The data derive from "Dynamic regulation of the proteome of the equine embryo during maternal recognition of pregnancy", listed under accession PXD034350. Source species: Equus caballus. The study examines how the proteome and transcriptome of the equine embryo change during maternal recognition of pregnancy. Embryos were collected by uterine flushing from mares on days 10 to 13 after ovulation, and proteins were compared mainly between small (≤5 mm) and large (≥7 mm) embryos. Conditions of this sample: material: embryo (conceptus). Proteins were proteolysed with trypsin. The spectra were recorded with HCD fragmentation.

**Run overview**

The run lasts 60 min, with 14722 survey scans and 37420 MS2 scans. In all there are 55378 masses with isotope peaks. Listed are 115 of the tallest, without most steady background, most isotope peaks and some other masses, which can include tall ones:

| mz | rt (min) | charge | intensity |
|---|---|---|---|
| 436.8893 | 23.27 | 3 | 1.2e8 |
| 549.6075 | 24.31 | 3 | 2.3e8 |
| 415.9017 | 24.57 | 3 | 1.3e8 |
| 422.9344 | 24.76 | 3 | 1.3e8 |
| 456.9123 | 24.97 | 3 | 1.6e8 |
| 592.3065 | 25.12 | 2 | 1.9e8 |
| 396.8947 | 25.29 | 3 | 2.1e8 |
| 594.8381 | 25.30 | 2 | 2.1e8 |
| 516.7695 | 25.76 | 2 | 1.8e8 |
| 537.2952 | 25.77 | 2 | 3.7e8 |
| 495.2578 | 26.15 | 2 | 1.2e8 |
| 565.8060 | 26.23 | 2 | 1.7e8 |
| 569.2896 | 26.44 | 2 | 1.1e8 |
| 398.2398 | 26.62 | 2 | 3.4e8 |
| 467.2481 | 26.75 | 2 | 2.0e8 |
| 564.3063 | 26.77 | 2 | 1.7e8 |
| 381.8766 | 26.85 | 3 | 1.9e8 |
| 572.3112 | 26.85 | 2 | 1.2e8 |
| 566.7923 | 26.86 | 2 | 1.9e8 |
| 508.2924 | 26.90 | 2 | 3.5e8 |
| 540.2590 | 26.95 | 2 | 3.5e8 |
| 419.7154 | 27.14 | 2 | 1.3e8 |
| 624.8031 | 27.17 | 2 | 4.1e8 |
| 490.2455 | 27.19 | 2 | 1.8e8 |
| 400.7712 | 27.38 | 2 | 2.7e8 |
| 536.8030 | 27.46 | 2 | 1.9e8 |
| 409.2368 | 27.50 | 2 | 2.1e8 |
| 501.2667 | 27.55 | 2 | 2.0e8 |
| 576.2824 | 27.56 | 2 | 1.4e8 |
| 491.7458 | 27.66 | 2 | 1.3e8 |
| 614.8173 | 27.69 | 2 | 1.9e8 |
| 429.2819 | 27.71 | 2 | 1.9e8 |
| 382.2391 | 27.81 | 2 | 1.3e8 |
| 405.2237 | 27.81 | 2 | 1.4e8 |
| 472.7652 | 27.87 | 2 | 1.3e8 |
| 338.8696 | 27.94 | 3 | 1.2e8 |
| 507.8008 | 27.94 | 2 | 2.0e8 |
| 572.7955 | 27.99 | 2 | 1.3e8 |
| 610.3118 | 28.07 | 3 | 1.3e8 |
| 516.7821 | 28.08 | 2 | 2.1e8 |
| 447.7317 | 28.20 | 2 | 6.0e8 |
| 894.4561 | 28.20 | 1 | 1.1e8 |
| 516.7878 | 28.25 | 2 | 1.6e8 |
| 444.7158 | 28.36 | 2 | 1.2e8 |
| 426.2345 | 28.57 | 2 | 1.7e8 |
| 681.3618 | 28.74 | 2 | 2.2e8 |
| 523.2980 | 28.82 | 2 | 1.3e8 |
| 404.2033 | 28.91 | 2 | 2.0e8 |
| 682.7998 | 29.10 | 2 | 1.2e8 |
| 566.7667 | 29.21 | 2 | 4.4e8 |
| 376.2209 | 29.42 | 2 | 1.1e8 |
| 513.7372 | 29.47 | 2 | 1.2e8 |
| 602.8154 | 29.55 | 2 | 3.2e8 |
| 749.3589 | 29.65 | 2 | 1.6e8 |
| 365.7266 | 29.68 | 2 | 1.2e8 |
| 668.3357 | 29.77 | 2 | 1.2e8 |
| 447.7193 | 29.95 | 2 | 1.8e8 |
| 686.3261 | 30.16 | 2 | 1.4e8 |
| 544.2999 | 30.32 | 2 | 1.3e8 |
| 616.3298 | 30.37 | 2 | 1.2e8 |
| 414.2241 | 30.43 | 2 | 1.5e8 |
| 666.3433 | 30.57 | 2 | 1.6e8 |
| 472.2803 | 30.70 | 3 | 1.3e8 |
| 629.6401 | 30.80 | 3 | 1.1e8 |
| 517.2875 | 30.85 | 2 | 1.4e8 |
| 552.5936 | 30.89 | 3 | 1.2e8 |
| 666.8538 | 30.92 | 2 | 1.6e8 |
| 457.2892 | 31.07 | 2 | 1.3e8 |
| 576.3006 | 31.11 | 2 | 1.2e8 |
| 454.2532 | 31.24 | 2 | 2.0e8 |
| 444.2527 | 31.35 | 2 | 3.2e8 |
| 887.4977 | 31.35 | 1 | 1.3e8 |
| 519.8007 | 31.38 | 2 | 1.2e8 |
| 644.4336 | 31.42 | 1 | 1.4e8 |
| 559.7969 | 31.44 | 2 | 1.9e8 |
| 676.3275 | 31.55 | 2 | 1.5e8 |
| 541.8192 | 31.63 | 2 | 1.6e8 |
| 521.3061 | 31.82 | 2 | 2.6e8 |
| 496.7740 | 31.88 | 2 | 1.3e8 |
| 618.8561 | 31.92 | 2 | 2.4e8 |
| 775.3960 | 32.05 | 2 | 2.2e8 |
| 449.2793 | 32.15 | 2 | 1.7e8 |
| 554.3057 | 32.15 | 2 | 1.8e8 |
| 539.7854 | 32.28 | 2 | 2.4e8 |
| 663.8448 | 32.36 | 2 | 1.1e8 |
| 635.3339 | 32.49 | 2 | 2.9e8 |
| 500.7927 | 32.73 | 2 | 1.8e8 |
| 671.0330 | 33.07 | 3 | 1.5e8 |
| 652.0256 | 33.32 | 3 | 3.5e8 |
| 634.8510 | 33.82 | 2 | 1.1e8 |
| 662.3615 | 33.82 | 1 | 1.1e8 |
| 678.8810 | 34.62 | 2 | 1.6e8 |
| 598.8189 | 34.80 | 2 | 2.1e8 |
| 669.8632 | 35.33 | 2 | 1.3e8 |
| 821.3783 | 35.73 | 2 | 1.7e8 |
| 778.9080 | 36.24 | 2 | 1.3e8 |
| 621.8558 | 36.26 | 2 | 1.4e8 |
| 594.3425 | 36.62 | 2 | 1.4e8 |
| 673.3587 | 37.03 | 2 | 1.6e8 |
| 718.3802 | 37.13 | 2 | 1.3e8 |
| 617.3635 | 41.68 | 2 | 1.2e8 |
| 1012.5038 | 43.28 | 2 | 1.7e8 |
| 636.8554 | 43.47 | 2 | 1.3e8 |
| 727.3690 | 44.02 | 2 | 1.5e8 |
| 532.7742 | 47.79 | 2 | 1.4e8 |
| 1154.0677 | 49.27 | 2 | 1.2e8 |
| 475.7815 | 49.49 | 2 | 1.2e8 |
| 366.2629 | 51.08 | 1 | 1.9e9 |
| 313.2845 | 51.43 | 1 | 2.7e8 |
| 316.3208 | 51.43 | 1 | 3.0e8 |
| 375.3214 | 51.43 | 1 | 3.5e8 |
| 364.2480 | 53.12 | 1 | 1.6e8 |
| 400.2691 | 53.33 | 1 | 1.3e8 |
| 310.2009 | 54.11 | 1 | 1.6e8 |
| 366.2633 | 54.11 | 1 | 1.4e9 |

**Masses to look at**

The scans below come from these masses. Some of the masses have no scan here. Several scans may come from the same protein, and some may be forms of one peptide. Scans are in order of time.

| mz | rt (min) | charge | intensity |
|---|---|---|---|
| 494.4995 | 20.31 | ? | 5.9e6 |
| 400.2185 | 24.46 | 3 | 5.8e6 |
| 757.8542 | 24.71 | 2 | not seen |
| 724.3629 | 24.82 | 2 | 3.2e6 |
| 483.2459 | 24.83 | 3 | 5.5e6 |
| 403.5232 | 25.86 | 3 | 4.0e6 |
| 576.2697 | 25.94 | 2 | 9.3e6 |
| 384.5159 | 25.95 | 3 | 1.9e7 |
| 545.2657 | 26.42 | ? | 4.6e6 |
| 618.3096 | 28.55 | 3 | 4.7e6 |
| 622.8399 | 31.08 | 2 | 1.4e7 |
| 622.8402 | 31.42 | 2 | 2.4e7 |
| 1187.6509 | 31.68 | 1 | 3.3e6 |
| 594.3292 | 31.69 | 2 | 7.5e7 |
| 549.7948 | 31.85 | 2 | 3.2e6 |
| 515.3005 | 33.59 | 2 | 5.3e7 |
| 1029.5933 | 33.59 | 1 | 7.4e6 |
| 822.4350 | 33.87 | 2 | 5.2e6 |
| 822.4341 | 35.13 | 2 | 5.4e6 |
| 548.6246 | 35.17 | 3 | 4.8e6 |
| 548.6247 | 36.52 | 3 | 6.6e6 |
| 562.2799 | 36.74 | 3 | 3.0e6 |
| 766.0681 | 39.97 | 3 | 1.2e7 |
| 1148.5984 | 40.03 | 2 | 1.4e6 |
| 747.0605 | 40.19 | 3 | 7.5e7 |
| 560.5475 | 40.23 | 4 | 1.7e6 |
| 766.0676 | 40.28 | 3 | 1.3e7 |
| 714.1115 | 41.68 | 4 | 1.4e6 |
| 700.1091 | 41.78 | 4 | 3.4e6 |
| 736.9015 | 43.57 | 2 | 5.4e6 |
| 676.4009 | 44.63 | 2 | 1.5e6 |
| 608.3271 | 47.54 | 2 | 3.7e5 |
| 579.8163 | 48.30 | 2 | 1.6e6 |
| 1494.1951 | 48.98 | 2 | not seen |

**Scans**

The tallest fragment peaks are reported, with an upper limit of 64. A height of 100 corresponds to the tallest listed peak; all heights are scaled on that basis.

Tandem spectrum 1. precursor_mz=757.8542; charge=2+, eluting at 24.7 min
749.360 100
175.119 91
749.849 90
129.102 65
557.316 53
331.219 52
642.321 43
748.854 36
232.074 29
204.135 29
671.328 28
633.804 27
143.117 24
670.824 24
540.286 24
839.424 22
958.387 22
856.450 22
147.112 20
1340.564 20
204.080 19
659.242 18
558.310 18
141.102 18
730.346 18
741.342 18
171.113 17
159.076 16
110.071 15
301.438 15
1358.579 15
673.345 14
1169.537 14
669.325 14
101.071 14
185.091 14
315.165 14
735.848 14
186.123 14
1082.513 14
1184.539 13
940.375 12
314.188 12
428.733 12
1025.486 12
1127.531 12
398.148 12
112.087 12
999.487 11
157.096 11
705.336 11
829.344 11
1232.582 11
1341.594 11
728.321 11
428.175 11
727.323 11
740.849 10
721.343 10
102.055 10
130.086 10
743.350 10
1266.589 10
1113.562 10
Peak identities: 175.119 -> y1 +R, 331.219 -> y2 +R, 557.316 -> y4 +PE, 856.450 -> y7 +GLE, 428.733 -> y7^2, 642.321 -> y12^2, 670.824 -> y13^2 +G, 232.074 -> b2 +[Carbamyl]-MG, 659.242 -> b7, 829.344 -> b9 +GL, 958.387 -> b10 +E, 1340.564 -> b13 +PER, 314.188 -> y2-NH3, 540.286 -> y4-NH3, 669.325 -> y5-NH3, 839.424 -> y7-NH3, 1025.486 -> y9-NH3, 1082.513 -> y10-NH3, 1169.537 -> y11-NH3, 1266.589 -> y12-NH3, 633.804 -> y12-NH3^2, 398.148 -> b4-H2O, 940.375 -> b10-H2O, 204.080 -> a2, 748.854 -> precursor-H2O^2, 143.117 -> GL-CO internal, 157.096 -> PS-CO internal, 171.113 -> GL internal, 185.091 -> PS internal, 428.175 -> PSGGE internal, 102.055 -> Imm-E, 112.087 -> Imm-R-NH3, 671.328 -> y13^2 isotope
Match: [Carbamyl]-MGPSGGEGLEPERR (0.85); alternatively something unlisted (0.15)

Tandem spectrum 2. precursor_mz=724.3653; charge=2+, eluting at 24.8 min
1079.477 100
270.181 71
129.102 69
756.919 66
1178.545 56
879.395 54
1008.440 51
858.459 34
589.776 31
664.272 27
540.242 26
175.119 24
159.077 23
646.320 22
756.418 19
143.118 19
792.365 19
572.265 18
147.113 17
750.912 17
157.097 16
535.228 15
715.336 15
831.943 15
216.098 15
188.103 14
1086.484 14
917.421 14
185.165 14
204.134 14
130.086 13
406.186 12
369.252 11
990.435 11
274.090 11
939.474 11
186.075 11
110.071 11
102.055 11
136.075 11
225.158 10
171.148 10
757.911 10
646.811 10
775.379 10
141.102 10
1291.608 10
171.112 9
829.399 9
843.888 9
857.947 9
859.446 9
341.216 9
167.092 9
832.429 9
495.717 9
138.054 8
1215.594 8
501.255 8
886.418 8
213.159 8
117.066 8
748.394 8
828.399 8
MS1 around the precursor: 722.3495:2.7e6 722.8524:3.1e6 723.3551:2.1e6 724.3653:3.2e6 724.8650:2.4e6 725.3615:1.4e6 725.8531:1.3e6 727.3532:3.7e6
Peak identities: 175.119 -> y1 +R, 406.186 -> y3 +AC[Carbamidomethyl], 535.228 -> y4 +E, 664.272 -> y5 +E, 792.365 -> y6 +K, 879.395 -> y7 +S, 1008.440 -> y8 +E, 1079.477 -> y9 +A, 540.242 -> y9^2, 1178.545 -> y10 +V, 589.776 -> y10^2, 646.320 -> y11^2 +I, 157.097 -> b2 +GV, 270.181 -> b3 +I, 369.252 -> b4 +V, 990.435 -> y8-H2O, 495.717 -> y8-H2O^2, 129.102 -> a2, 143.118 -> VA-CO internal, 171.112 -> VA internal, 185.165 -> VI-CO internal, 213.159 -> VI internal, 102.055 -> Imm-E
Match: GVIVAESKEEAC[Carbamidomethyl]R (0.99)

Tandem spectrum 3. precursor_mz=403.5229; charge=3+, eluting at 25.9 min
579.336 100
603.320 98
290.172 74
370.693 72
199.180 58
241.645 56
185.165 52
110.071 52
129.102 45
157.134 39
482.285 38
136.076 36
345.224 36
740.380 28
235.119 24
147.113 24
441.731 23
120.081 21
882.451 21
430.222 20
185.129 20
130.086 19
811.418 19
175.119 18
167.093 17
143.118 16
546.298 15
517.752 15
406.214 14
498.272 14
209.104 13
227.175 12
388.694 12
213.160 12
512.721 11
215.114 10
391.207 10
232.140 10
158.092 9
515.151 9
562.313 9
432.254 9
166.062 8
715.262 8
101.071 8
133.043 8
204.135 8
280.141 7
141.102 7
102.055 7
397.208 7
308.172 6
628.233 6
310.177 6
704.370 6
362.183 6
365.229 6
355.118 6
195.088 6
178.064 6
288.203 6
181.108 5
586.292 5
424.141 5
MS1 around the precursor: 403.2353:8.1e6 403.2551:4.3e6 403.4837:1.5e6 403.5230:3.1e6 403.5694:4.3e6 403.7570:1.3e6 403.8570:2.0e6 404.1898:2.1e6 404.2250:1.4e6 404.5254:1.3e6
Peak identities: 147.113 -> y1 +K, 310.177 -> y2 +Y, 397.208 -> y3 +S, 704.370 -> y5 +H[Carbamidomethyl]L, 512.721 -> y7^2 +C[Carbamidomethyl]C[Carbamidomethyl], 185.129 -> b2 +AL, 129.102 -> y1-H2O, 130.086 -> y1-NH3, 157.134 -> a2, 110.071 -> Imm-H, 133.043 -> Imm-C(cam), 136.076 -> Imm-Y
Match: ALC[Carbamidomethyl]C[Carbamidomethyl]H[Carbamidomethyl]LSYK (0.75); alternatively something unlisted (0.25)

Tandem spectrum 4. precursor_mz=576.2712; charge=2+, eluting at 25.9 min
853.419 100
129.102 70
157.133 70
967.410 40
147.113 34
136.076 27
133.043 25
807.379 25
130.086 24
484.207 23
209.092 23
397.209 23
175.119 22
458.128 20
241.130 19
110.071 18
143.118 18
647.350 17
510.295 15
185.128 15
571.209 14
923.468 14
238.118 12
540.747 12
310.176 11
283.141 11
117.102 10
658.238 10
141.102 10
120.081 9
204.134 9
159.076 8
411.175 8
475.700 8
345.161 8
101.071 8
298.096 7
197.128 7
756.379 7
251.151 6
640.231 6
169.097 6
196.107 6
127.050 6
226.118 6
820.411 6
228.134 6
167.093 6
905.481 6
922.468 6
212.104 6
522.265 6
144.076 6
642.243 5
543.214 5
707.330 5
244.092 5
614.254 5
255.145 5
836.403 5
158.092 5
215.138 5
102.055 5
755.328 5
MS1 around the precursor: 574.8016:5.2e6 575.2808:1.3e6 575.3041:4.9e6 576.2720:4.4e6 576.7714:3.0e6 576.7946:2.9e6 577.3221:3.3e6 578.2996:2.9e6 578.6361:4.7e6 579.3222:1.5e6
Peak identities: 147.113 -> y1 +K, 310.176 -> y2 +Y, 397.209 -> y3 +S, 510.295 -> y4 +L, 647.350 -> y5 +H, 807.379 -> y6 +C[Carbamidomethyl], 967.410 -> y7 +C[Carbamidomethyl], 484.207 -> y7^2, 540.747 -> y8^2 +L, 185.128 -> b2 +AL, 345.161 -> b3 +C[Carbamidomethyl], 642.243 -> b5 +C[Carbamidomethyl]H, 755.328 -> b6 +L, 129.102 -> y1-H2O, 130.086 -> y1-NH3, 475.700 -> y7-NH3^2, 157.133 -> a2, 614.254 -> a5, 458.128 -> C[Carbamidomethyl]C[Carbamidomethyl]H internal, 571.209 -> LC[Carbamidomethyl]C[Carbamidomethyl]H internal, 110.071 -> Imm-H, 133.043 -> Imm-C(cam), 136.076 -> Imm-Y
Match: ALC[Carbamidomethyl]C[Carbamidomethyl]HLSYK (0.99)

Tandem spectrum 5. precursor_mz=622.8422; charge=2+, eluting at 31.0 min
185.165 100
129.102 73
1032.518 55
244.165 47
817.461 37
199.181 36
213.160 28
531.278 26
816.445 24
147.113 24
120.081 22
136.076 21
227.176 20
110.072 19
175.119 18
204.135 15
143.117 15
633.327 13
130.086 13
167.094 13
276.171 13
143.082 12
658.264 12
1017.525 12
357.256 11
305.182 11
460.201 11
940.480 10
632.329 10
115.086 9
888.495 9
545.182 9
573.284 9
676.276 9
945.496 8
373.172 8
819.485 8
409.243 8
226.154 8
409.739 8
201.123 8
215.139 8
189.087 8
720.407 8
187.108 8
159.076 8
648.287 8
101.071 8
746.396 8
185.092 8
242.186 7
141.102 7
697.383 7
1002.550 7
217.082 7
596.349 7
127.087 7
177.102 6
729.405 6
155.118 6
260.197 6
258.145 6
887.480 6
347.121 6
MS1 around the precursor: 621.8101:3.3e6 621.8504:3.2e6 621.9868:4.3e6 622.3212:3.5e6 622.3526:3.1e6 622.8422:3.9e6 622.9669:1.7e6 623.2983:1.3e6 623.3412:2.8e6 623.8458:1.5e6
Peak identities: 147.113 -> y1 +K, 244.165 -> y2 +P, 816.445 -> y7, 945.496 -> y8 +E, 1032.518 -> y9 +S, 213.160 -> b2 +LV, 129.102 -> y1-H2O, 130.086 -> y1-NH3, 226.154 -> y2-H2O, 185.165 -> a2, 347.121 -> SSD[Carbamidomethyl] internal, 373.172 -> SD[Carbamidomethyl]I internal, 460.201 -> SSD[Carbamidomethyl]I internal
Match: LVSESSD[Carbamidomethyl]ILPK (0.70); alternatively something unlisted (0.30)

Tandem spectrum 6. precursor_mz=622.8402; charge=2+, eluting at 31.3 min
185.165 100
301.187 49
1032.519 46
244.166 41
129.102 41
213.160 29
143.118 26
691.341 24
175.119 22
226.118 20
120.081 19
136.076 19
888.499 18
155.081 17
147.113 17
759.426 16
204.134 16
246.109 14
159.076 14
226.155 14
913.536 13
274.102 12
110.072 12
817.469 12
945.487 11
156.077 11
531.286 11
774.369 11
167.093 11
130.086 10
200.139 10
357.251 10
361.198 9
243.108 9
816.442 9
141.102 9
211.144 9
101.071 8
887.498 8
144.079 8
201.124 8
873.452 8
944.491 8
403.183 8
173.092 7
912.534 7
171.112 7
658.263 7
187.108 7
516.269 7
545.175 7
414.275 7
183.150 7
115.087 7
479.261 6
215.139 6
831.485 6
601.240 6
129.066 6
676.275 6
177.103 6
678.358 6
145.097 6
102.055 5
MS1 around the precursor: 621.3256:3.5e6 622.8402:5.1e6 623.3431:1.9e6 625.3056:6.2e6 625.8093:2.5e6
Peak identities: none
Match: unassigned

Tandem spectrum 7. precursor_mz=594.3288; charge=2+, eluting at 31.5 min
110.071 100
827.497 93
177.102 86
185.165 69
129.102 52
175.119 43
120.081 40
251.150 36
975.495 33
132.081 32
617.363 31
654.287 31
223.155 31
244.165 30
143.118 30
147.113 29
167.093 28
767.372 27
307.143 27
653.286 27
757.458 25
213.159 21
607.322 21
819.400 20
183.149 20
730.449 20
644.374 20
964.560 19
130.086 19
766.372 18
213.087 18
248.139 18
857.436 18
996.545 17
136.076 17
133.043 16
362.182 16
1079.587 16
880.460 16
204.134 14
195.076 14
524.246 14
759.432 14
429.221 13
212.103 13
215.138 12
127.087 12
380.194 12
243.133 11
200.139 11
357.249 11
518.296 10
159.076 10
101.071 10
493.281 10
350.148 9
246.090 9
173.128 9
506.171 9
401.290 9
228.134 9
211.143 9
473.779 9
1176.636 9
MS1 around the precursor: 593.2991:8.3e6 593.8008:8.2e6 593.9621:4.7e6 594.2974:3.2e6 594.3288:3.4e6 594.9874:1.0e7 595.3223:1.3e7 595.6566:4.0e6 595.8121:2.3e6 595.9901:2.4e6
Peak identities: 147.113 -> y1 +K, 244.165 -> y2 +P, 357.249 -> y3 +L, 975.495 -> y9, 213.159 -> b2 +LV, 129.102 -> y1-H2O, 130.086 -> y1-NH3, 185.165 -> a2
Match: LVSESSDILPK (0.90)
Likely interfering peptide: HLEINPDHPIVETLR (3+, m/z 594.99): 175.119 -> y1, 251.150 -> b2, 380.194 -> b3, 518.296 -> y4, 607.322 -> b5, 617.363 -> y5, 730.449 -> y6, 819.400 -> b7, 827.497 -> y7, 964.560 -> y8, 1079.587 -> y9, 1176.636 -> y10

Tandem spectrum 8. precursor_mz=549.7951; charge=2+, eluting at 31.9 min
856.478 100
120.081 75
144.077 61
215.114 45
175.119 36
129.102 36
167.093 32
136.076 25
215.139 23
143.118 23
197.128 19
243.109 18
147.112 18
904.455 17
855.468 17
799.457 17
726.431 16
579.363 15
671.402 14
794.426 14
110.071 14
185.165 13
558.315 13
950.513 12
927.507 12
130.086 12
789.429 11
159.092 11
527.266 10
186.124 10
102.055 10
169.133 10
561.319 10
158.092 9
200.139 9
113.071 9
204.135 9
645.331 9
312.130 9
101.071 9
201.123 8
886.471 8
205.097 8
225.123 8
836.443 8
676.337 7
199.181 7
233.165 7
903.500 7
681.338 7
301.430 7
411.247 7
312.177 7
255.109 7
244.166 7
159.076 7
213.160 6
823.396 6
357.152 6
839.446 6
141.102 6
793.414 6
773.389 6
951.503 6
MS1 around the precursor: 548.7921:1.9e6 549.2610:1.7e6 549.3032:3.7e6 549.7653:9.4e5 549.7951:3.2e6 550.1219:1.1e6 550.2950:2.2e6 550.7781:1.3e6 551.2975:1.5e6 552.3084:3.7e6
Peak identities: 175.119 -> y1 +R, 312.177 -> y2 +H, 411.247 -> y3 +V, 558.315 -> y4 +F, 671.402 -> y5 +L, 799.457 -> y7 +GA, 856.478 -> y8 +G, 927.507 -> y9 +A, 243.109 -> b3 +NGA, 357.152 -> b5 +GG, 158.092 -> y1-NH3, 839.446 -> y8-NH3, 144.077 -> a2, 215.114 -> a3, 110.071 -> Imm-H, 120.081 -> Imm-F
Match: NGAGGALFVHR (0.99)

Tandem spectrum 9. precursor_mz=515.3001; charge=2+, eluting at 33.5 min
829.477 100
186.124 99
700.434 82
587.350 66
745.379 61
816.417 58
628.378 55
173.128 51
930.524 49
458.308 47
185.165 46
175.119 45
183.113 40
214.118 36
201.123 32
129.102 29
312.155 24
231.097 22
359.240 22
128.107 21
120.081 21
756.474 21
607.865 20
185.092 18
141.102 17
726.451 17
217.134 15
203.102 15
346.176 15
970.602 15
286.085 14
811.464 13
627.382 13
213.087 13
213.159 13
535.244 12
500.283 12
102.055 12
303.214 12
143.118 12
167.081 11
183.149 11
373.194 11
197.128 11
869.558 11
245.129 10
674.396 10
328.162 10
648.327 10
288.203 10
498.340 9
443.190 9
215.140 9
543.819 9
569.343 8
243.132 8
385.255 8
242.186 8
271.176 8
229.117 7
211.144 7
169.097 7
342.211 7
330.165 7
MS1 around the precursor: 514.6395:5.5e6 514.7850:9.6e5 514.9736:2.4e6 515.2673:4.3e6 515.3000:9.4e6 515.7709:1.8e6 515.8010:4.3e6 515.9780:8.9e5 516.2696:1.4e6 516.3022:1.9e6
Peak identities: 175.119 -> y1 +R, 288.203 -> y2 +L, 359.240 -> y3 +A, 458.308 -> y4 +V, 587.350 -> y5 +E, 700.434 -> y6 +L, 829.477 -> y7 +E, 930.524 -> y8 +T, 201.123 -> b2 +VT, 330.165 -> b3 +E, 271.176 -> y2-NH3, 342.211 -> y3-NH3, 569.343 -> y5-H2O, 811.464 -> y7-H2O, 183.113 -> b2-H2O, 312.155 -> b3-H2O, 173.128 -> a2, 203.102 -> TE-CO internal, 213.087 -> TE-H2O internal, 215.140 -> EL-CO internal, 229.117 -> EV internal, 231.097 -> TE internal, 243.132 -> EL internal, 102.055 -> Imm-E
Match: VTELEVALR (0.99)
Likely interfering peptide: VLDPFTIKPLDRK (3+, m/z 514.64): 213.159 -> b2, 303.214 -> y2, 628.378 -> y5, 756.474 -> y6, 869.558 -> y7, 970.602 -> y8

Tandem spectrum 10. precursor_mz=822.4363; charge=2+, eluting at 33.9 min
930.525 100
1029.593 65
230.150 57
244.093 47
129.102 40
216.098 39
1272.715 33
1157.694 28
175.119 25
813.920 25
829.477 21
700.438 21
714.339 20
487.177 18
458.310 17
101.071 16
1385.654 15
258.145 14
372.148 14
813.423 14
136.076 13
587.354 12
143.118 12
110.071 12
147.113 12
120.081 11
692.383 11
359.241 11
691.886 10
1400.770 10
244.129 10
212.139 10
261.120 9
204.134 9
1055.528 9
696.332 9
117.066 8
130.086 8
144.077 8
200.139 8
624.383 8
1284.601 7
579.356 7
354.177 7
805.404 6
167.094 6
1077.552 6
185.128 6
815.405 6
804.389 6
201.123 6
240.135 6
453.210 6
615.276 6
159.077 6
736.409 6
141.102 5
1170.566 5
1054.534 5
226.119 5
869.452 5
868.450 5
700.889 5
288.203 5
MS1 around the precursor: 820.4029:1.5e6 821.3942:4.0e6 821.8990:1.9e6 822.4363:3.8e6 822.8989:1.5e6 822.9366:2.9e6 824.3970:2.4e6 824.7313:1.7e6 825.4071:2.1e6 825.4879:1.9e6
Against scan 9, the neutral mass is about 614.27 Da heavier. Shared peaks include scan 9's y1, y2, y3, y4, y5, y6, y7 and y8.
Peak identities: 175.119 -> y1 +R, 288.203 -> y2 +L, 359.241 -> y3 +A, 458.310 -> y4 +V, 587.354 -> y5 +E, 700.438 -> y6 +L, 829.477 -> y7 +E, 930.525 -> y8 +T, 1029.593 -> y9 +V, 1157.694 -> y10 +K, 579.356 -> y10^2, 1272.715 -> y11 +D, 1400.770 -> y12 +Q, 700.889 -> y12^2, 736.409 -> y13^2 +A, 244.093 -> b2 +[Carbamidomethyl]-DA, 372.148 -> b3 +Q, 487.177 -> b4 +D, 615.276 -> b5 +K, 714.339 -> b6 +V, 691.886 -> y12-H2O^2, 692.383 -> y12-NH3^2, 696.332 -> b6-H2O, 216.098 -> a2, 813.423 -> precursor-H2O^2, 813.920 -> precursor-NH3^2, 185.128 -> AL internal, 201.123 -> VT internal, 244.129 -> DK internal, 101.071 -> Imm-Q
Match: [Carbamidomethyl]-DAQDKVTELEVALR (0.70); alternatively D[Carbamidomethyl]AQDKVTELEVALR (0.20)
Positional isomers that this scan does not fully resolve.

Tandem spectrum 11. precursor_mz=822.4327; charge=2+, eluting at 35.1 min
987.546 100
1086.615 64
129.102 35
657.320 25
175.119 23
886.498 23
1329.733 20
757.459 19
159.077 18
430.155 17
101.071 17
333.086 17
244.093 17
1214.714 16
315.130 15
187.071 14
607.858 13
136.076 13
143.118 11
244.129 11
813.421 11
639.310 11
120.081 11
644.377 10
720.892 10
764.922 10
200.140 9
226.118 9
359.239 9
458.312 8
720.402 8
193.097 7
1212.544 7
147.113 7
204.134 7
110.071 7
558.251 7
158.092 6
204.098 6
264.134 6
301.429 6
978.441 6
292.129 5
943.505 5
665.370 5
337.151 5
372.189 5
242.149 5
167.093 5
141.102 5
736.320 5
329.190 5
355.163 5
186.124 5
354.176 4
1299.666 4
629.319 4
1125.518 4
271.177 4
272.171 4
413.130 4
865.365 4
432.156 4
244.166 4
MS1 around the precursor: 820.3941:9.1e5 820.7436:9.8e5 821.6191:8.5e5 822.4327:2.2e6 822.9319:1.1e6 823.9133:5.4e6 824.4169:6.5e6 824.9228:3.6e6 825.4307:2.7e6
Against scan 9, this peptide measures about 614.27 Da heavier. The peaks in common include scan 9's y1, y3 and y4.
Peak identities: 175.119 -> y1 +R, 359.239 -> y3 +AL, 458.312 -> y4 +V, 644.377 -> y5 +E[Carbamidomethyl], 757.459 -> y6 +L, 886.498 -> y7 +E, 987.546 -> y8 +T, 1086.615 -> y9 +V, 1214.714 -> y10 +K, 607.858 -> y10^2, 1329.733 -> y11 +D, 665.370 -> y11^2, 764.922 -> y13^2 +AQ, 187.071 -> b2 +DA, 315.130 -> b3 +Q, 430.155 -> b4 +D, 558.251 -> b5 +K, 657.320 -> b6 +V, 158.092 -> y1-NH3, 271.177 -> y2-NH3, 720.402 -> y12-H2O^2, 720.892 -> y12-NH3^2, 413.130 -> b4-NH3, 639.310 -> b6-H2O, 159.077 -> a2, 813.421 -> precursor-H2O^2, 244.093 -> QD internal, 244.129 -> DK internal, 372.189 -> QDK internal, 101.071 -> Imm-Q
Match: DAQDKVTELE[Carbamidomethyl]VALR (0.90)

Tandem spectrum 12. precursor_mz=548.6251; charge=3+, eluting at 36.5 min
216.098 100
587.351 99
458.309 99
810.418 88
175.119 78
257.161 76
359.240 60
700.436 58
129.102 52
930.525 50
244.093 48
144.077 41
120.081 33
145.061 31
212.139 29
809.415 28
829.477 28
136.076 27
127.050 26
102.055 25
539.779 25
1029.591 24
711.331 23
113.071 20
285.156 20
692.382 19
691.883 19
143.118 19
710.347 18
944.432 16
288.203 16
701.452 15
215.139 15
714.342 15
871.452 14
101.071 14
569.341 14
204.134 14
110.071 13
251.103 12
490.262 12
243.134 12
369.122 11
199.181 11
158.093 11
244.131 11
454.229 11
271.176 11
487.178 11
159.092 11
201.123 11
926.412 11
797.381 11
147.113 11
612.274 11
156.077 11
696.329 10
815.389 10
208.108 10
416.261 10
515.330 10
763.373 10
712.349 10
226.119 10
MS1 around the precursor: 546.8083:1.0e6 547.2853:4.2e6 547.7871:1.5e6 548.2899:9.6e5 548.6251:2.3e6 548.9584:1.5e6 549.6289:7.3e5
Peak identities: 175.119 -> y1 +R, 288.203 -> y2 +L, 359.240 -> y3 +A, 458.309 -> y4 +V, 587.351 -> y5 +E, 700.436 -> y6 +L, 829.477 -> y7 +E, 930.525 -> y8 +T, 1029.591 -> y9 +V, 244.093 -> b2 +[Carbamidomethyl]-DA, 487.178 -> b4 +QD, 714.342 -> b6 +KV, 815.389 -> b7 +T, 944.432 -> b8 +E, 158.093 -> y1-NH3, 271.176 -> y2-NH3, 569.341 -> y5-H2O, 691.883 -> y12-H2O^2, 692.382 -> y12-NH3^2, 696.329 -> b6-H2O, 797.381 -> b7-H2O, 145.061 -> a1, 216.098 -> a2, 201.123 -> VT internal, 215.139 -> EL-CO internal, 243.134 -> EL internal, 244.131 -> DK internal, 101.071 -> Imm-Q, 102.055 -> Imm-E
Match: [Carbamidomethyl]-DAQDKVTELEVALR (0.40); alternatively D[Carbamidomethyl]AQDKVTELEVALR (0.30); alternatively something unlisted (0.30)
Positional isomers that this scan does not fully resolve.

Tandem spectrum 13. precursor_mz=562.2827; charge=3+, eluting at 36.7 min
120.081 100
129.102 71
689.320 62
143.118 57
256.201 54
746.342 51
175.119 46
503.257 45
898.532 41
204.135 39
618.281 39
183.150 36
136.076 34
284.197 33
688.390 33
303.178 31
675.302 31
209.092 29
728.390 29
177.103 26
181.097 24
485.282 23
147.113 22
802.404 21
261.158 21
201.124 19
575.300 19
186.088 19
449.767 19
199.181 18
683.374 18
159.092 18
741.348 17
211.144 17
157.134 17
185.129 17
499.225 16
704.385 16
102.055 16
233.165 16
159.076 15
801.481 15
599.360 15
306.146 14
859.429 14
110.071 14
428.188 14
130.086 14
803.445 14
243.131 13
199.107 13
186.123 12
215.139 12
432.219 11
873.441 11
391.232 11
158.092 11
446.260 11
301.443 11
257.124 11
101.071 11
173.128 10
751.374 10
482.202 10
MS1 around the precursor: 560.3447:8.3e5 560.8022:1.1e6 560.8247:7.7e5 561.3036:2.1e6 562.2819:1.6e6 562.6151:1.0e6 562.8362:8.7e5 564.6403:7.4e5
Peak identities: 175.119 -> y1 +R, 303.178 -> y2 +Q, 432.219 -> y3 +E, 503.257 -> y4 +A, 618.281 -> y5 +D, 689.320 -> y6 +A, 802.404 -> y7 +I, 873.441 -> y8 +A, 428.188 -> b4, 499.225 -> b5 +A, 741.348 -> b7 +LE, 158.092 -> y1-NH3, 482.202 -> b5-NH3, 257.124 -> NAA internal, 101.071 -> Imm-Q, 102.055 -> Imm-E
Match: [Carbamidomethyl]-GQNAALEAAIADAEQR (0.45); alternatively something unlisted (0.55)

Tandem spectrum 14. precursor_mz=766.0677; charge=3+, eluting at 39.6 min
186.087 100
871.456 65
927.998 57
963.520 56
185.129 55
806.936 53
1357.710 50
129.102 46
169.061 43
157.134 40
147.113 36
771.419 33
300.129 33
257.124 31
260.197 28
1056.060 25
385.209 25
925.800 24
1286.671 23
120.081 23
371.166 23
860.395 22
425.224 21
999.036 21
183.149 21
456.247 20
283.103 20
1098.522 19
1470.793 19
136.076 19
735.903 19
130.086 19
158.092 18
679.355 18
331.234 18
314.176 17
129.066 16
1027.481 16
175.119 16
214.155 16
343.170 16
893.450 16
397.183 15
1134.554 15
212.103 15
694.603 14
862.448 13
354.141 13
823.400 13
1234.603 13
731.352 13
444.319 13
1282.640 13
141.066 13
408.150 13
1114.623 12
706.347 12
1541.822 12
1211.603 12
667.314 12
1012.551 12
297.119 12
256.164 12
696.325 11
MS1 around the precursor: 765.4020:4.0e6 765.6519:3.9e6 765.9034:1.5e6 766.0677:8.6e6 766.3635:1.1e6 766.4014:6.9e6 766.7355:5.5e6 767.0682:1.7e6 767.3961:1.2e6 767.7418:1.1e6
Peak identities: 147.113 -> y1 +K, 260.197 -> y2 +I, 331.234 -> y3 +A, 444.319 -> y4 +L, 1114.623 -> y10, 1286.671 -> y11 +D[Carbamidomethyl], 1357.710 -> y12 +A, 679.355 -> y12^2, 1470.793 -> y13 +I, 735.903 -> y13^2, 1541.822 -> y14 +A, 771.419 -> y14^2, 806.936 -> y15^2 +A, 871.456 -> y16^2 +E, 927.998 -> y17^2 +L, 963.520 -> y18^2 +A, 999.036 -> y19^2 +A, 1056.060 -> y20^2 +N, 186.087 -> b2 +GQ, 300.129 -> b3 +N, 371.166 -> b4 +A, 129.102 -> y1-H2O, 130.086 -> y1-NH3, 862.448 -> y16-H2O^2, 169.061 -> b2-NH3, 283.103 -> b3-NH3, 354.141 -> b4-NH3, 158.092 -> a2, 343.170 -> a4, 157.134 -> AL-CO internal, 185.129 -> AL internal, 256.164 -> AAL internal, 257.124 -> NAA internal, 385.209 -> AALE internal
Match: GQNAALEAAIAD[Carbamidomethyl]AEQRGELAIK (0.85); alternatively something unlisted (0.15)

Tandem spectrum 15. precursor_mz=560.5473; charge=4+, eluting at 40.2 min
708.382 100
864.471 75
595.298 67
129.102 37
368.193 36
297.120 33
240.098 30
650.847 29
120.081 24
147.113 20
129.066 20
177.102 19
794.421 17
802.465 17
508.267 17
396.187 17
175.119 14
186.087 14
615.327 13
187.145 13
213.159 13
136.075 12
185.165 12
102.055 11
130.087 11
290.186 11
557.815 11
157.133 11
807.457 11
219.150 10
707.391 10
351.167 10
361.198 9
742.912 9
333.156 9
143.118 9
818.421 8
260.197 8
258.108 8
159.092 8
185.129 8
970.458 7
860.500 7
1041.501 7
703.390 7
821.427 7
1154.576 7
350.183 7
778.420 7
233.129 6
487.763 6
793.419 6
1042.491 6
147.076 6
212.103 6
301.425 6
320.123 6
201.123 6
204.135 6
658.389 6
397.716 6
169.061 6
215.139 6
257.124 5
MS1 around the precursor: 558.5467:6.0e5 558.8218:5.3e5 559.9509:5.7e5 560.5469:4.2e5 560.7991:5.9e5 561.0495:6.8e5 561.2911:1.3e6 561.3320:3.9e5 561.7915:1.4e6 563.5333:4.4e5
Relative to scan 14, this peptide measures about 57.02 Da lighter. Shared peaks include scan 14's b2, y1 and y2. Moved by the same mass, divided by the ion's charge: that scan's y12^2 to 650.847, y13^2 to 707.391, y14^2 to 742.912, y15^2 to 778.420.
Peak identities: 147.113 -> y1 +K, 260.197 -> y2 +I, 557.815 -> y10^2, 615.327 -> y11^2 +D, 650.847 -> y12^2 +A, 707.391 -> y13^2 +I, 742.912 -> y14^2 +A, 778.420 -> y15^2 +A, 186.087 -> b2 +GQ, 129.102 -> y1-H2O, 130.087 -> y1-NH3, 169.061 -> b2-NH3, 102.055 -> Imm-E
Match: GQNAALEAAIADAEQRGELAIK (0.90)

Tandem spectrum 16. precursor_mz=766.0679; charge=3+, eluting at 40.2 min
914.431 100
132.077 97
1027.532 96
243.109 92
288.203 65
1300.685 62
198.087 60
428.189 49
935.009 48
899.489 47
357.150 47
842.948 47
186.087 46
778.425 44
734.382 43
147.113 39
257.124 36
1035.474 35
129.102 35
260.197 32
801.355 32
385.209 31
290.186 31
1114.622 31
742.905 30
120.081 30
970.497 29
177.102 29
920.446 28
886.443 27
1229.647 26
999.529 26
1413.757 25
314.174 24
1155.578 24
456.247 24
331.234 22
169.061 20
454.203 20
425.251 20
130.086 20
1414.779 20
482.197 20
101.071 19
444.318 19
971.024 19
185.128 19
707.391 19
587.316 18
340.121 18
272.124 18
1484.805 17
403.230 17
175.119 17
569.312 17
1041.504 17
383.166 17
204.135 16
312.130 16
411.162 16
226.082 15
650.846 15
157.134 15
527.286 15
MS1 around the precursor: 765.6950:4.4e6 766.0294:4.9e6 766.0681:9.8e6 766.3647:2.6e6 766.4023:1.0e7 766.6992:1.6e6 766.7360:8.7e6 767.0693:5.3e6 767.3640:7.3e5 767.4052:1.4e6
Peak identities: none
Match: not identified

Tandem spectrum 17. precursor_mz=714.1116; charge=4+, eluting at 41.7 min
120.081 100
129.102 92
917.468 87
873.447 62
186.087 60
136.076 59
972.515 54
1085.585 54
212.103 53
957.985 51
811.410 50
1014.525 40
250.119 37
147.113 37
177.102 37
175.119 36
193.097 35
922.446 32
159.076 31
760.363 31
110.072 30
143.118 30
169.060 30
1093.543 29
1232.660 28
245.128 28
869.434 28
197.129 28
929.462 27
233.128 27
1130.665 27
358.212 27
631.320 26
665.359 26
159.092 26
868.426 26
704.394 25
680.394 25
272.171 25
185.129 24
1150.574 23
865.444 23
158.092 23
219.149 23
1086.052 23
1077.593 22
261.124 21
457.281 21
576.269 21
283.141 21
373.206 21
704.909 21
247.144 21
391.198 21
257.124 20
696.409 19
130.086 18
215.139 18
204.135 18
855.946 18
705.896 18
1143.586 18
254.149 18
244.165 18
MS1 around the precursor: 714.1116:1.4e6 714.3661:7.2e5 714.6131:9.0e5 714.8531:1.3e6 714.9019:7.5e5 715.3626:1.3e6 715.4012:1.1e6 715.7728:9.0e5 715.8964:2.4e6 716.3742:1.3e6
Peak identities: 147.113 -> y1 +K, 576.269 -> y5, 922.446 -> y16^2, 957.985 -> y17^2 +A, 1014.525 -> y18^2 +I, 186.087 -> b2 +GQ, 129.102 -> y1-H2O, 130.086 -> y1-NH3, 855.946 -> y15-H2O^2, 169.060 -> b2-NH3, 158.092 -> a2
Match: GQNAALEAAIADAEQRGE[Carbamidomethyl]LAIKDAQDK (0.10); alternatively GQNAALEAAIADAE[Carbamidomethyl]QRGELAIKDAQDK (0.10); alternatively GQNAALEAAIAD[Carbamidomethyl]AEQRGELAIKDAQDK (0.10); alternatively something unlisted (0.70)
Positional isomers that this scan does not fully resolve.

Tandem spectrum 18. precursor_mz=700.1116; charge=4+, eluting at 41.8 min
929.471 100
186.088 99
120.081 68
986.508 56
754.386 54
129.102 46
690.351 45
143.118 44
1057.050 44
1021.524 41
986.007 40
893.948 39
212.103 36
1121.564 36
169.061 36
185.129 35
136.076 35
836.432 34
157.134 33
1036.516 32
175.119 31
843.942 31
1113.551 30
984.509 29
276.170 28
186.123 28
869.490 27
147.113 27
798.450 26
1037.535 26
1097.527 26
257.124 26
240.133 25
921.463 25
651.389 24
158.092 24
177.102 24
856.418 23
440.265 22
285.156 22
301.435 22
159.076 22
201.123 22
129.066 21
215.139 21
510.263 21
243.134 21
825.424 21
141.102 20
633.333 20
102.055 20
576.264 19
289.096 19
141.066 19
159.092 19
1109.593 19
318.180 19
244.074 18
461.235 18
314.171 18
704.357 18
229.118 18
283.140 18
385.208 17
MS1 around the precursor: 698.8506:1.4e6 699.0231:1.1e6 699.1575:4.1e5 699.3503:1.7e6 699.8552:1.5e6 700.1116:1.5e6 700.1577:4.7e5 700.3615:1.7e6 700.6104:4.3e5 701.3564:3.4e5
Peak identities: 147.113 -> y1 +K, 461.235 -> y4 +AQD, 576.264 -> y5 +D, 704.357 -> y6 +K, 836.432 -> y15^2, 893.948 -> y16^2 +D, 929.471 -> y17^2 +A, 986.007 -> y18^2 +I, 1021.524 -> y19^2 +A, 1057.050 -> y20^2 +A, 1121.564 -> y21^2 +E, 186.088 -> b2 +GQ, 129.102 -> y1-H2O, 169.061 -> b2-NH3, 921.463 -> b10-H2O, 158.092 -> a2, 257.124 -> NAA internal, 314.171 -> ALE internal, 385.208 -> AALE internal, 102.055 -> Imm-E, 986.508 -> y18^2 isotope
Match: GQNAALEAAIADAEQRGELAIKDAQDK selected as M+1 (0.85); alternatively something unlisted (0.15)

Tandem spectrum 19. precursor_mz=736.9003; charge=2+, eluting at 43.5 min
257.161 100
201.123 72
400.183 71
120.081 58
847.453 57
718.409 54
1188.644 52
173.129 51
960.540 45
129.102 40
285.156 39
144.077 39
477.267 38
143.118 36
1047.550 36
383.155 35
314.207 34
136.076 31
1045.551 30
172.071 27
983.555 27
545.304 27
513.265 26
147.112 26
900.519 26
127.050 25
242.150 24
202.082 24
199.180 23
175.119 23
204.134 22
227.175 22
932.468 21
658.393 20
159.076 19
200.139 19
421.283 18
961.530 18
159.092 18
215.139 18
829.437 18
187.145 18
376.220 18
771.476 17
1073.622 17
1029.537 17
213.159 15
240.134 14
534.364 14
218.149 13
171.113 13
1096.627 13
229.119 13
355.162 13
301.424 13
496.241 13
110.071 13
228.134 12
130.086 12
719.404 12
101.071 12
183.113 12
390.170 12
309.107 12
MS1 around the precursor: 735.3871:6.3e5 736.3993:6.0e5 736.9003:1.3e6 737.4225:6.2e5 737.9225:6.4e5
Peak identities: 147.112 -> y1 +K, 218.149 -> y2 +A, 376.220 -> y4 +SA, 477.267 -> y5 +T, 718.409 -> y8 +GAI, 847.453 -> y9 +E, 960.540 -> y10 +L, 1073.622 -> y11 +L, 1188.644 -> y12 +D, 172.071 -> b1 +[Carbamidomethyl]-N, 285.156 -> b2 +L, 400.183 -> b3 +D, 513.265 -> b4 +L, 129.102 -> y1-H2O, 130.086 -> y1-NH3, 200.139 -> y2-H2O, 201.123 -> y2-NH3, 829.437 -> y9-H2O, 383.155 -> b3-NH3, 496.241 -> b4-NH3, 144.077 -> a1, 257.161 -> a2, 159.076 -> SA internal, 187.145 -> IT-CO internal, 199.180 -> LL-CO internal, 215.139 -> IT internal, 227.175 -> LL internal, 229.119 -> LD internal, 242.150 -> GAI internal
Match: [Carbamidomethyl]-NLDLLEGAITSAAK (0.70); alternatively something unlisted (0.30)

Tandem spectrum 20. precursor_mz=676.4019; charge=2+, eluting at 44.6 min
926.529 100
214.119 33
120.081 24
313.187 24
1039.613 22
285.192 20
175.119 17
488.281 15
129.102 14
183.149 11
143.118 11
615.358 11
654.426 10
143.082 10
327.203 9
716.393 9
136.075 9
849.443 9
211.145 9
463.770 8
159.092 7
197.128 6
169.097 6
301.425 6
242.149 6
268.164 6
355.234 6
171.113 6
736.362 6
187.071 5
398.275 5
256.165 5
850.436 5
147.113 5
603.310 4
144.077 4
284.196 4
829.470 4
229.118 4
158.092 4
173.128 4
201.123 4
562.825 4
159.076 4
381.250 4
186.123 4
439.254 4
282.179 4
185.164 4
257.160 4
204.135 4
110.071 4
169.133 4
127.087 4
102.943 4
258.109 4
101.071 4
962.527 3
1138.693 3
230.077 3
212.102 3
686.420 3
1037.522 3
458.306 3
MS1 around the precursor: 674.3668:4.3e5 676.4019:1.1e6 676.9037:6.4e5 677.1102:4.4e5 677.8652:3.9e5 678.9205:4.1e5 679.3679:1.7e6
Peak identities: 175.119 -> y1 +R, 488.281 -> y4 +LAQ[Deamidated], 603.310 -> y5 +D, 716.393 -> y6 +L, 829.470 -> y7 +I, 926.529 -> y8 +P, 463.770 -> y8^2, 1039.613 -> y9 +L, 1138.693 -> y10 +V, 143.082 -> b2 +AA, 214.119 -> b3 +A, 313.187 -> b4 +V, 158.092 -> y1-NH3, 186.123 -> a3, 285.192 -> a4, 143.118 -> AV-CO internal, 171.113 -> AV internal, 183.149 -> LP-CO internal, 201.123 -> LD-CO internal, 211.145 -> LP internal, 229.118 -> LD internal, 242.149 -> AAV internal, 284.196 -> AVL internal, 355.234 -> AAVL internal, 381.250 -> AVLP internal, 439.254 -> PILD internal
Match: AAAVLPILDLAQ[Deamidated]R (0.98)

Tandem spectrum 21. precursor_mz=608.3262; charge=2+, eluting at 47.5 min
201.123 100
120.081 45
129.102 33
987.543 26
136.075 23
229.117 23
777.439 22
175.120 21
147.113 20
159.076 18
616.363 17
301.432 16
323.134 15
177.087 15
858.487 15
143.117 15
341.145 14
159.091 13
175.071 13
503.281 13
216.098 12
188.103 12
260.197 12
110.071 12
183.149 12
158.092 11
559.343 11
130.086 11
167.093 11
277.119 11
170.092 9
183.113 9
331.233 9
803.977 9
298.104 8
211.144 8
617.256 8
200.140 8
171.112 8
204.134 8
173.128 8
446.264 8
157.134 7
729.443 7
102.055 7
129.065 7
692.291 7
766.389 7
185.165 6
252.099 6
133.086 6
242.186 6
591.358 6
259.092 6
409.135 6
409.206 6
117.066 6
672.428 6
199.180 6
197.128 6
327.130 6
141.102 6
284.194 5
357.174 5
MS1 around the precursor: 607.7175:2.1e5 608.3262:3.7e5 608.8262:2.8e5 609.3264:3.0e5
Peak identities: 147.113 -> y1 +K, 260.197 -> y2 +L, 331.233 -> y3 +A, 503.281 -> y4 +D[Carbamidomethyl], 616.363 -> y5 +I, 729.443 -> y6 +I, 858.487 -> y7 +E, 987.543 -> y8 +E, 229.117 -> b2 +DI, 129.102 -> y1-H2O, 130.086 -> y1-NH3, 242.186 -> y2-H2O, 201.123 -> a2, 357.174 -> ID[Carbamidomethyl]A internal, 102.055 -> Imm-E
Match: DIEEIID[Carbamidomethyl]ALK (0.55); alternatively DIEE[Carbamidomethyl]IIDALK (0.20); alternatively something unlisted (0.25)
Positional isomers that this scan does not fully resolve.

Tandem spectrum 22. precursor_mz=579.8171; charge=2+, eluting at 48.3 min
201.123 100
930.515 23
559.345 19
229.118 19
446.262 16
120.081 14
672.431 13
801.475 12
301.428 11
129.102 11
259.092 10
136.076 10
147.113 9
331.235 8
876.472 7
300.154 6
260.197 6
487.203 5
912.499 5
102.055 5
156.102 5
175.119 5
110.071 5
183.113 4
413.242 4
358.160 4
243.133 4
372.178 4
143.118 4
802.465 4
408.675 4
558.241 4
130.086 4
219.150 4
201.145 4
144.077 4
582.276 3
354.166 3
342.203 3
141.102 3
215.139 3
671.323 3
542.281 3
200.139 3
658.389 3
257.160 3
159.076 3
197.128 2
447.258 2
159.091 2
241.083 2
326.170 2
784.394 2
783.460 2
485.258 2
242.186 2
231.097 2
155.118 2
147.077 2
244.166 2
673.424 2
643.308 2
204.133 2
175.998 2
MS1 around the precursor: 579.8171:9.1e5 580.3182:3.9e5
Peak identities: 147.113 -> y1 +K, 260.197 -> y2 +L, 331.235 -> y3 +A, 446.262 -> y4 +D, 559.345 -> y5 +I, 672.431 -> y6 +I, 801.475 -> y7 +E, 930.515 -> y8 +E, 229.118 -> b2 +DI, 358.160 -> b3 +E, 487.203 -> b4 +E, 129.102 -> y1-H2O, 130.086 -> y1-NH3, 242.186 -> y2-H2O, 783.460 -> y7-H2O, 912.499 -> y8-H2O, 582.276 -> b5-H2O, 201.123 -> a2, 215.139 -> IE-CO internal, 231.097 -> EE-CO internal, 241.083 -> EE-H2O internal, 243.133 -> IE internal, 259.092 -> EE internal, 300.154 -> IDA internal, 342.203 -> IID internal, 354.166 -> IEE-H2O internal, 372.178 -> IEE internal, 413.242 -> IIDA internal, 485.258 -> IEEI internal, 102.055 -> Imm-E
Match: DIEEIIDALK (0.99)

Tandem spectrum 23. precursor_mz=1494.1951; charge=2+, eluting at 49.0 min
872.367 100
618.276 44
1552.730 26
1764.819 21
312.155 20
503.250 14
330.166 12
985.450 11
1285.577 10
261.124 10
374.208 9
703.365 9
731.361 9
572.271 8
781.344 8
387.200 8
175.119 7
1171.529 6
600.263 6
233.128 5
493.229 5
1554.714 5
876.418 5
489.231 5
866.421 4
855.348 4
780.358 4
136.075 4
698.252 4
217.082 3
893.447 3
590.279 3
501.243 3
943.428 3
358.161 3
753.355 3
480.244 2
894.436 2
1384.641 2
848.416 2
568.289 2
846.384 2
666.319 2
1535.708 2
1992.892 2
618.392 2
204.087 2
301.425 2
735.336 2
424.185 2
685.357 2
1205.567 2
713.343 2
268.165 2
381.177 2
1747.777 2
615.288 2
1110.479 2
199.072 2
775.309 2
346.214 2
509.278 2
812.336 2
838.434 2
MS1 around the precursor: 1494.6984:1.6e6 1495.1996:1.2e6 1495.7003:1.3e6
Peak identities: 175.119 -> y1 +R, 387.200 -> y3 +PD, 501.243 -> y4 +N, 615.288 -> y5 +N, 775.309 -> y6 +C[Carbamidomethyl], 872.367 -> y7 +P, 985.450 -> y8 +I, 1171.529 -> y9 +W, 1285.577 -> y10 +N, 1384.641 -> y11 +V, 1552.730 -> y13 +PA, 1764.819 -> y15 +PD, 1992.892 -> y17 +DI, 217.082 -> b2 +DT, 330.166 -> b3 +L, 493.229 -> b4 +Y, 590.279 -> b5 +P, 753.355 -> b6 +Y, 866.421 -> b7 +L, 855.348 -> y7-NH3, 1535.708 -> y13-NH3, 1747.777 -> y15-NH3, 199.072 -> b2-H2O, 312.155 -> b3-H2O, 572.271 -> b5-H2O, 735.336 -> b6-H2O, 848.416 -> b7-H2O, 1205.567 -> b10-H2O, 838.434 -> a7, 233.128 -> YP-CO internal, 261.124 -> YP internal, 268.165 -> PAV internal, 358.161 -> LED internal, 374.208 -> LYP internal, 381.177 -> PDPA internal, 424.185 -> YPY internal, 480.244 -> PDPAV internal, 503.250 -> PYLE internal, 568.289 -> PAVNW internal, 618.276 -> PYLED internal, 698.252 -> PC[Carbamidomethyl]NNPD internal, 731.361 -> PYLEDI internal, 136.075 -> Imm-Y
Match: DTLYPYLEDIPDPAVNWIPC[Carbamidomethyl]NNPDR (0.99)

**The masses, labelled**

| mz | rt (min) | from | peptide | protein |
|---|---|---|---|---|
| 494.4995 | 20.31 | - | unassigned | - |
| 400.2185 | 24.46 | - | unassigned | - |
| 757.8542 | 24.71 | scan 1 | [Carbamyl]-MGPSGGEGLEPERR | LASP1 |
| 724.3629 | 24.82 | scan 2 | GVIVAESKEEAC[Carbamidomethyl]R | GART |
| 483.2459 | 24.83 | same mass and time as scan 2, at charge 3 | GVIVAESKEEAC[Carbamidomethyl]R | GART |
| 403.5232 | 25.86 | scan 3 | ALC[Carbamidomethyl]C[Carbamidomethyl]H[Carbamidomethyl]LSYK (uncertain) | VNN1, if the peptide is right |
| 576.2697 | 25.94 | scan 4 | ALC[Carbamidomethyl]C[Carbamidomethyl]HLSYK | VNN1 |
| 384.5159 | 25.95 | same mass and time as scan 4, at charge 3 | ALC[Carbamidomethyl]C[Carbamidomethyl]HLSYK | VNN1 |
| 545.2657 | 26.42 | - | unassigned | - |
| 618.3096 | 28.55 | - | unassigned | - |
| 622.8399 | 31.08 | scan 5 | LVSESSD[Carbamidomethyl]ILPK (uncertain) | KRT8 (or a close relative), if the peptide is right |
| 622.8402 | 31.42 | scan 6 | unassigned | - |
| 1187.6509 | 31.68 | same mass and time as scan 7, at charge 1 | LVSESSDILPK | KRT8 (or a close relative) |
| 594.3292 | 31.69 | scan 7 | LVSESSDILPK | KRT8 (or a close relative) |
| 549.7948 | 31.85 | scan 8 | NGAGGALFVHR | NDUFV2 |
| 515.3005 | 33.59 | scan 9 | VTELEVALR | KRT8 (or a close relative) |
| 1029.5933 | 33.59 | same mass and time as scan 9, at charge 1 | VTELEVALR | KRT8 (or a close relative) |
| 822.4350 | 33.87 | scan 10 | [Carbamidomethyl]-DAQDKVTELEVALR (site uncertain) | KRT8 (or a close relative) |
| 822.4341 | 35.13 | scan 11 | DAQDKVTELE[Carbamidomethyl]VALR | KRT8 (or a close relative) |
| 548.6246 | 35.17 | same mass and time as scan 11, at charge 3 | DAQDKVTELE[Carbamidomethyl]VALR | KRT8 (or a close relative) |
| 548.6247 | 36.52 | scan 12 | [Carbamidomethyl]-DAQDKVTELEVALR (only a guess) | KRT8 (or a close relative), if the peptide is right |
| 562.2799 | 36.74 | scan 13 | [Carbamidomethyl]-GQNAALEAAIADAEQR (only a guess) | KRT8 (or a close relative), if the peptide is right |
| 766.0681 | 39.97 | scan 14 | GQNAALEAAIAD[Carbamidomethyl]AEQRGELAIK | KRT8 (or a close relative) |
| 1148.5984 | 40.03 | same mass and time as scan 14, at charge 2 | GQNAALEAAIAD[Carbamidomethyl]AEQRGELAIK | KRT8 (or a close relative) |
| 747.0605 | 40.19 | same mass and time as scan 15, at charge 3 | GQNAALEAAIADAEQRGELAIK | KRT8 (or a close relative) |
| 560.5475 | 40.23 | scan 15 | GQNAALEAAIADAEQRGELAIK | KRT8 (or a close relative) |
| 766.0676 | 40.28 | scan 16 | unassigned | - |
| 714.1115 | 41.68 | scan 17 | GQNAALEAAIADAEQRGE[Carbamidomethyl]LAIKDAQDK (only a guess) | KRT8 (or a close relative), if the peptide is right |
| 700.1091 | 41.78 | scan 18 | GQNAALEAAIADAEQRGELAIKDAQDK selected as M+1 | KRT8 (or a close relative) |
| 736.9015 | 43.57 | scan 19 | [Carbamidomethyl]-NLDLLEGAITSAAK (uncertain) | VNN1, if the peptide is right |
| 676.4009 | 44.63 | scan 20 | AAAVLPILDLAQ[Deamidated]R | NDUFV2 |
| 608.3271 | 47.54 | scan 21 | DIEEIID[Carbamidomethyl]ALK (uncertain) | NDUFV2, if the peptide is right |
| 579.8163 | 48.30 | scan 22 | DIEEIIDALK | NDUFV2 |
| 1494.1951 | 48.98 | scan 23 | DTLYPYLEDIPDPAVNWIPC[Carbamidomethyl]NNPDR | VNN1 |

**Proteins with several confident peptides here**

- Scans 4 and 23: 2 peptides of Pantetheinase (VNN1, F6Z129). These scans cover residues 91-115 and 361-369 of its 516 residues. Scans 3 and 19 may belong here too.
- Scans 7, 9, 10, 11, 14, 15 and 18: 5 peptides of Keratin, type II cytoskeletal 8 (KRT8, F6WKL7). These scans cover residues 332-367 and 482-492 of its 492 residues. Scans 5, 12, 13 and 17 may belong here too.
- Scans 8, 20 and 22: 3 peptides of NADH dehydrogenase [ubiquinone] flavoprotein 2, mitochondrial (NDUFV2, A0A9L0RXB1). These scans cover residues 47-57, 91-103 and 215-224 of its 264 residues. Scan 21 may belong here too.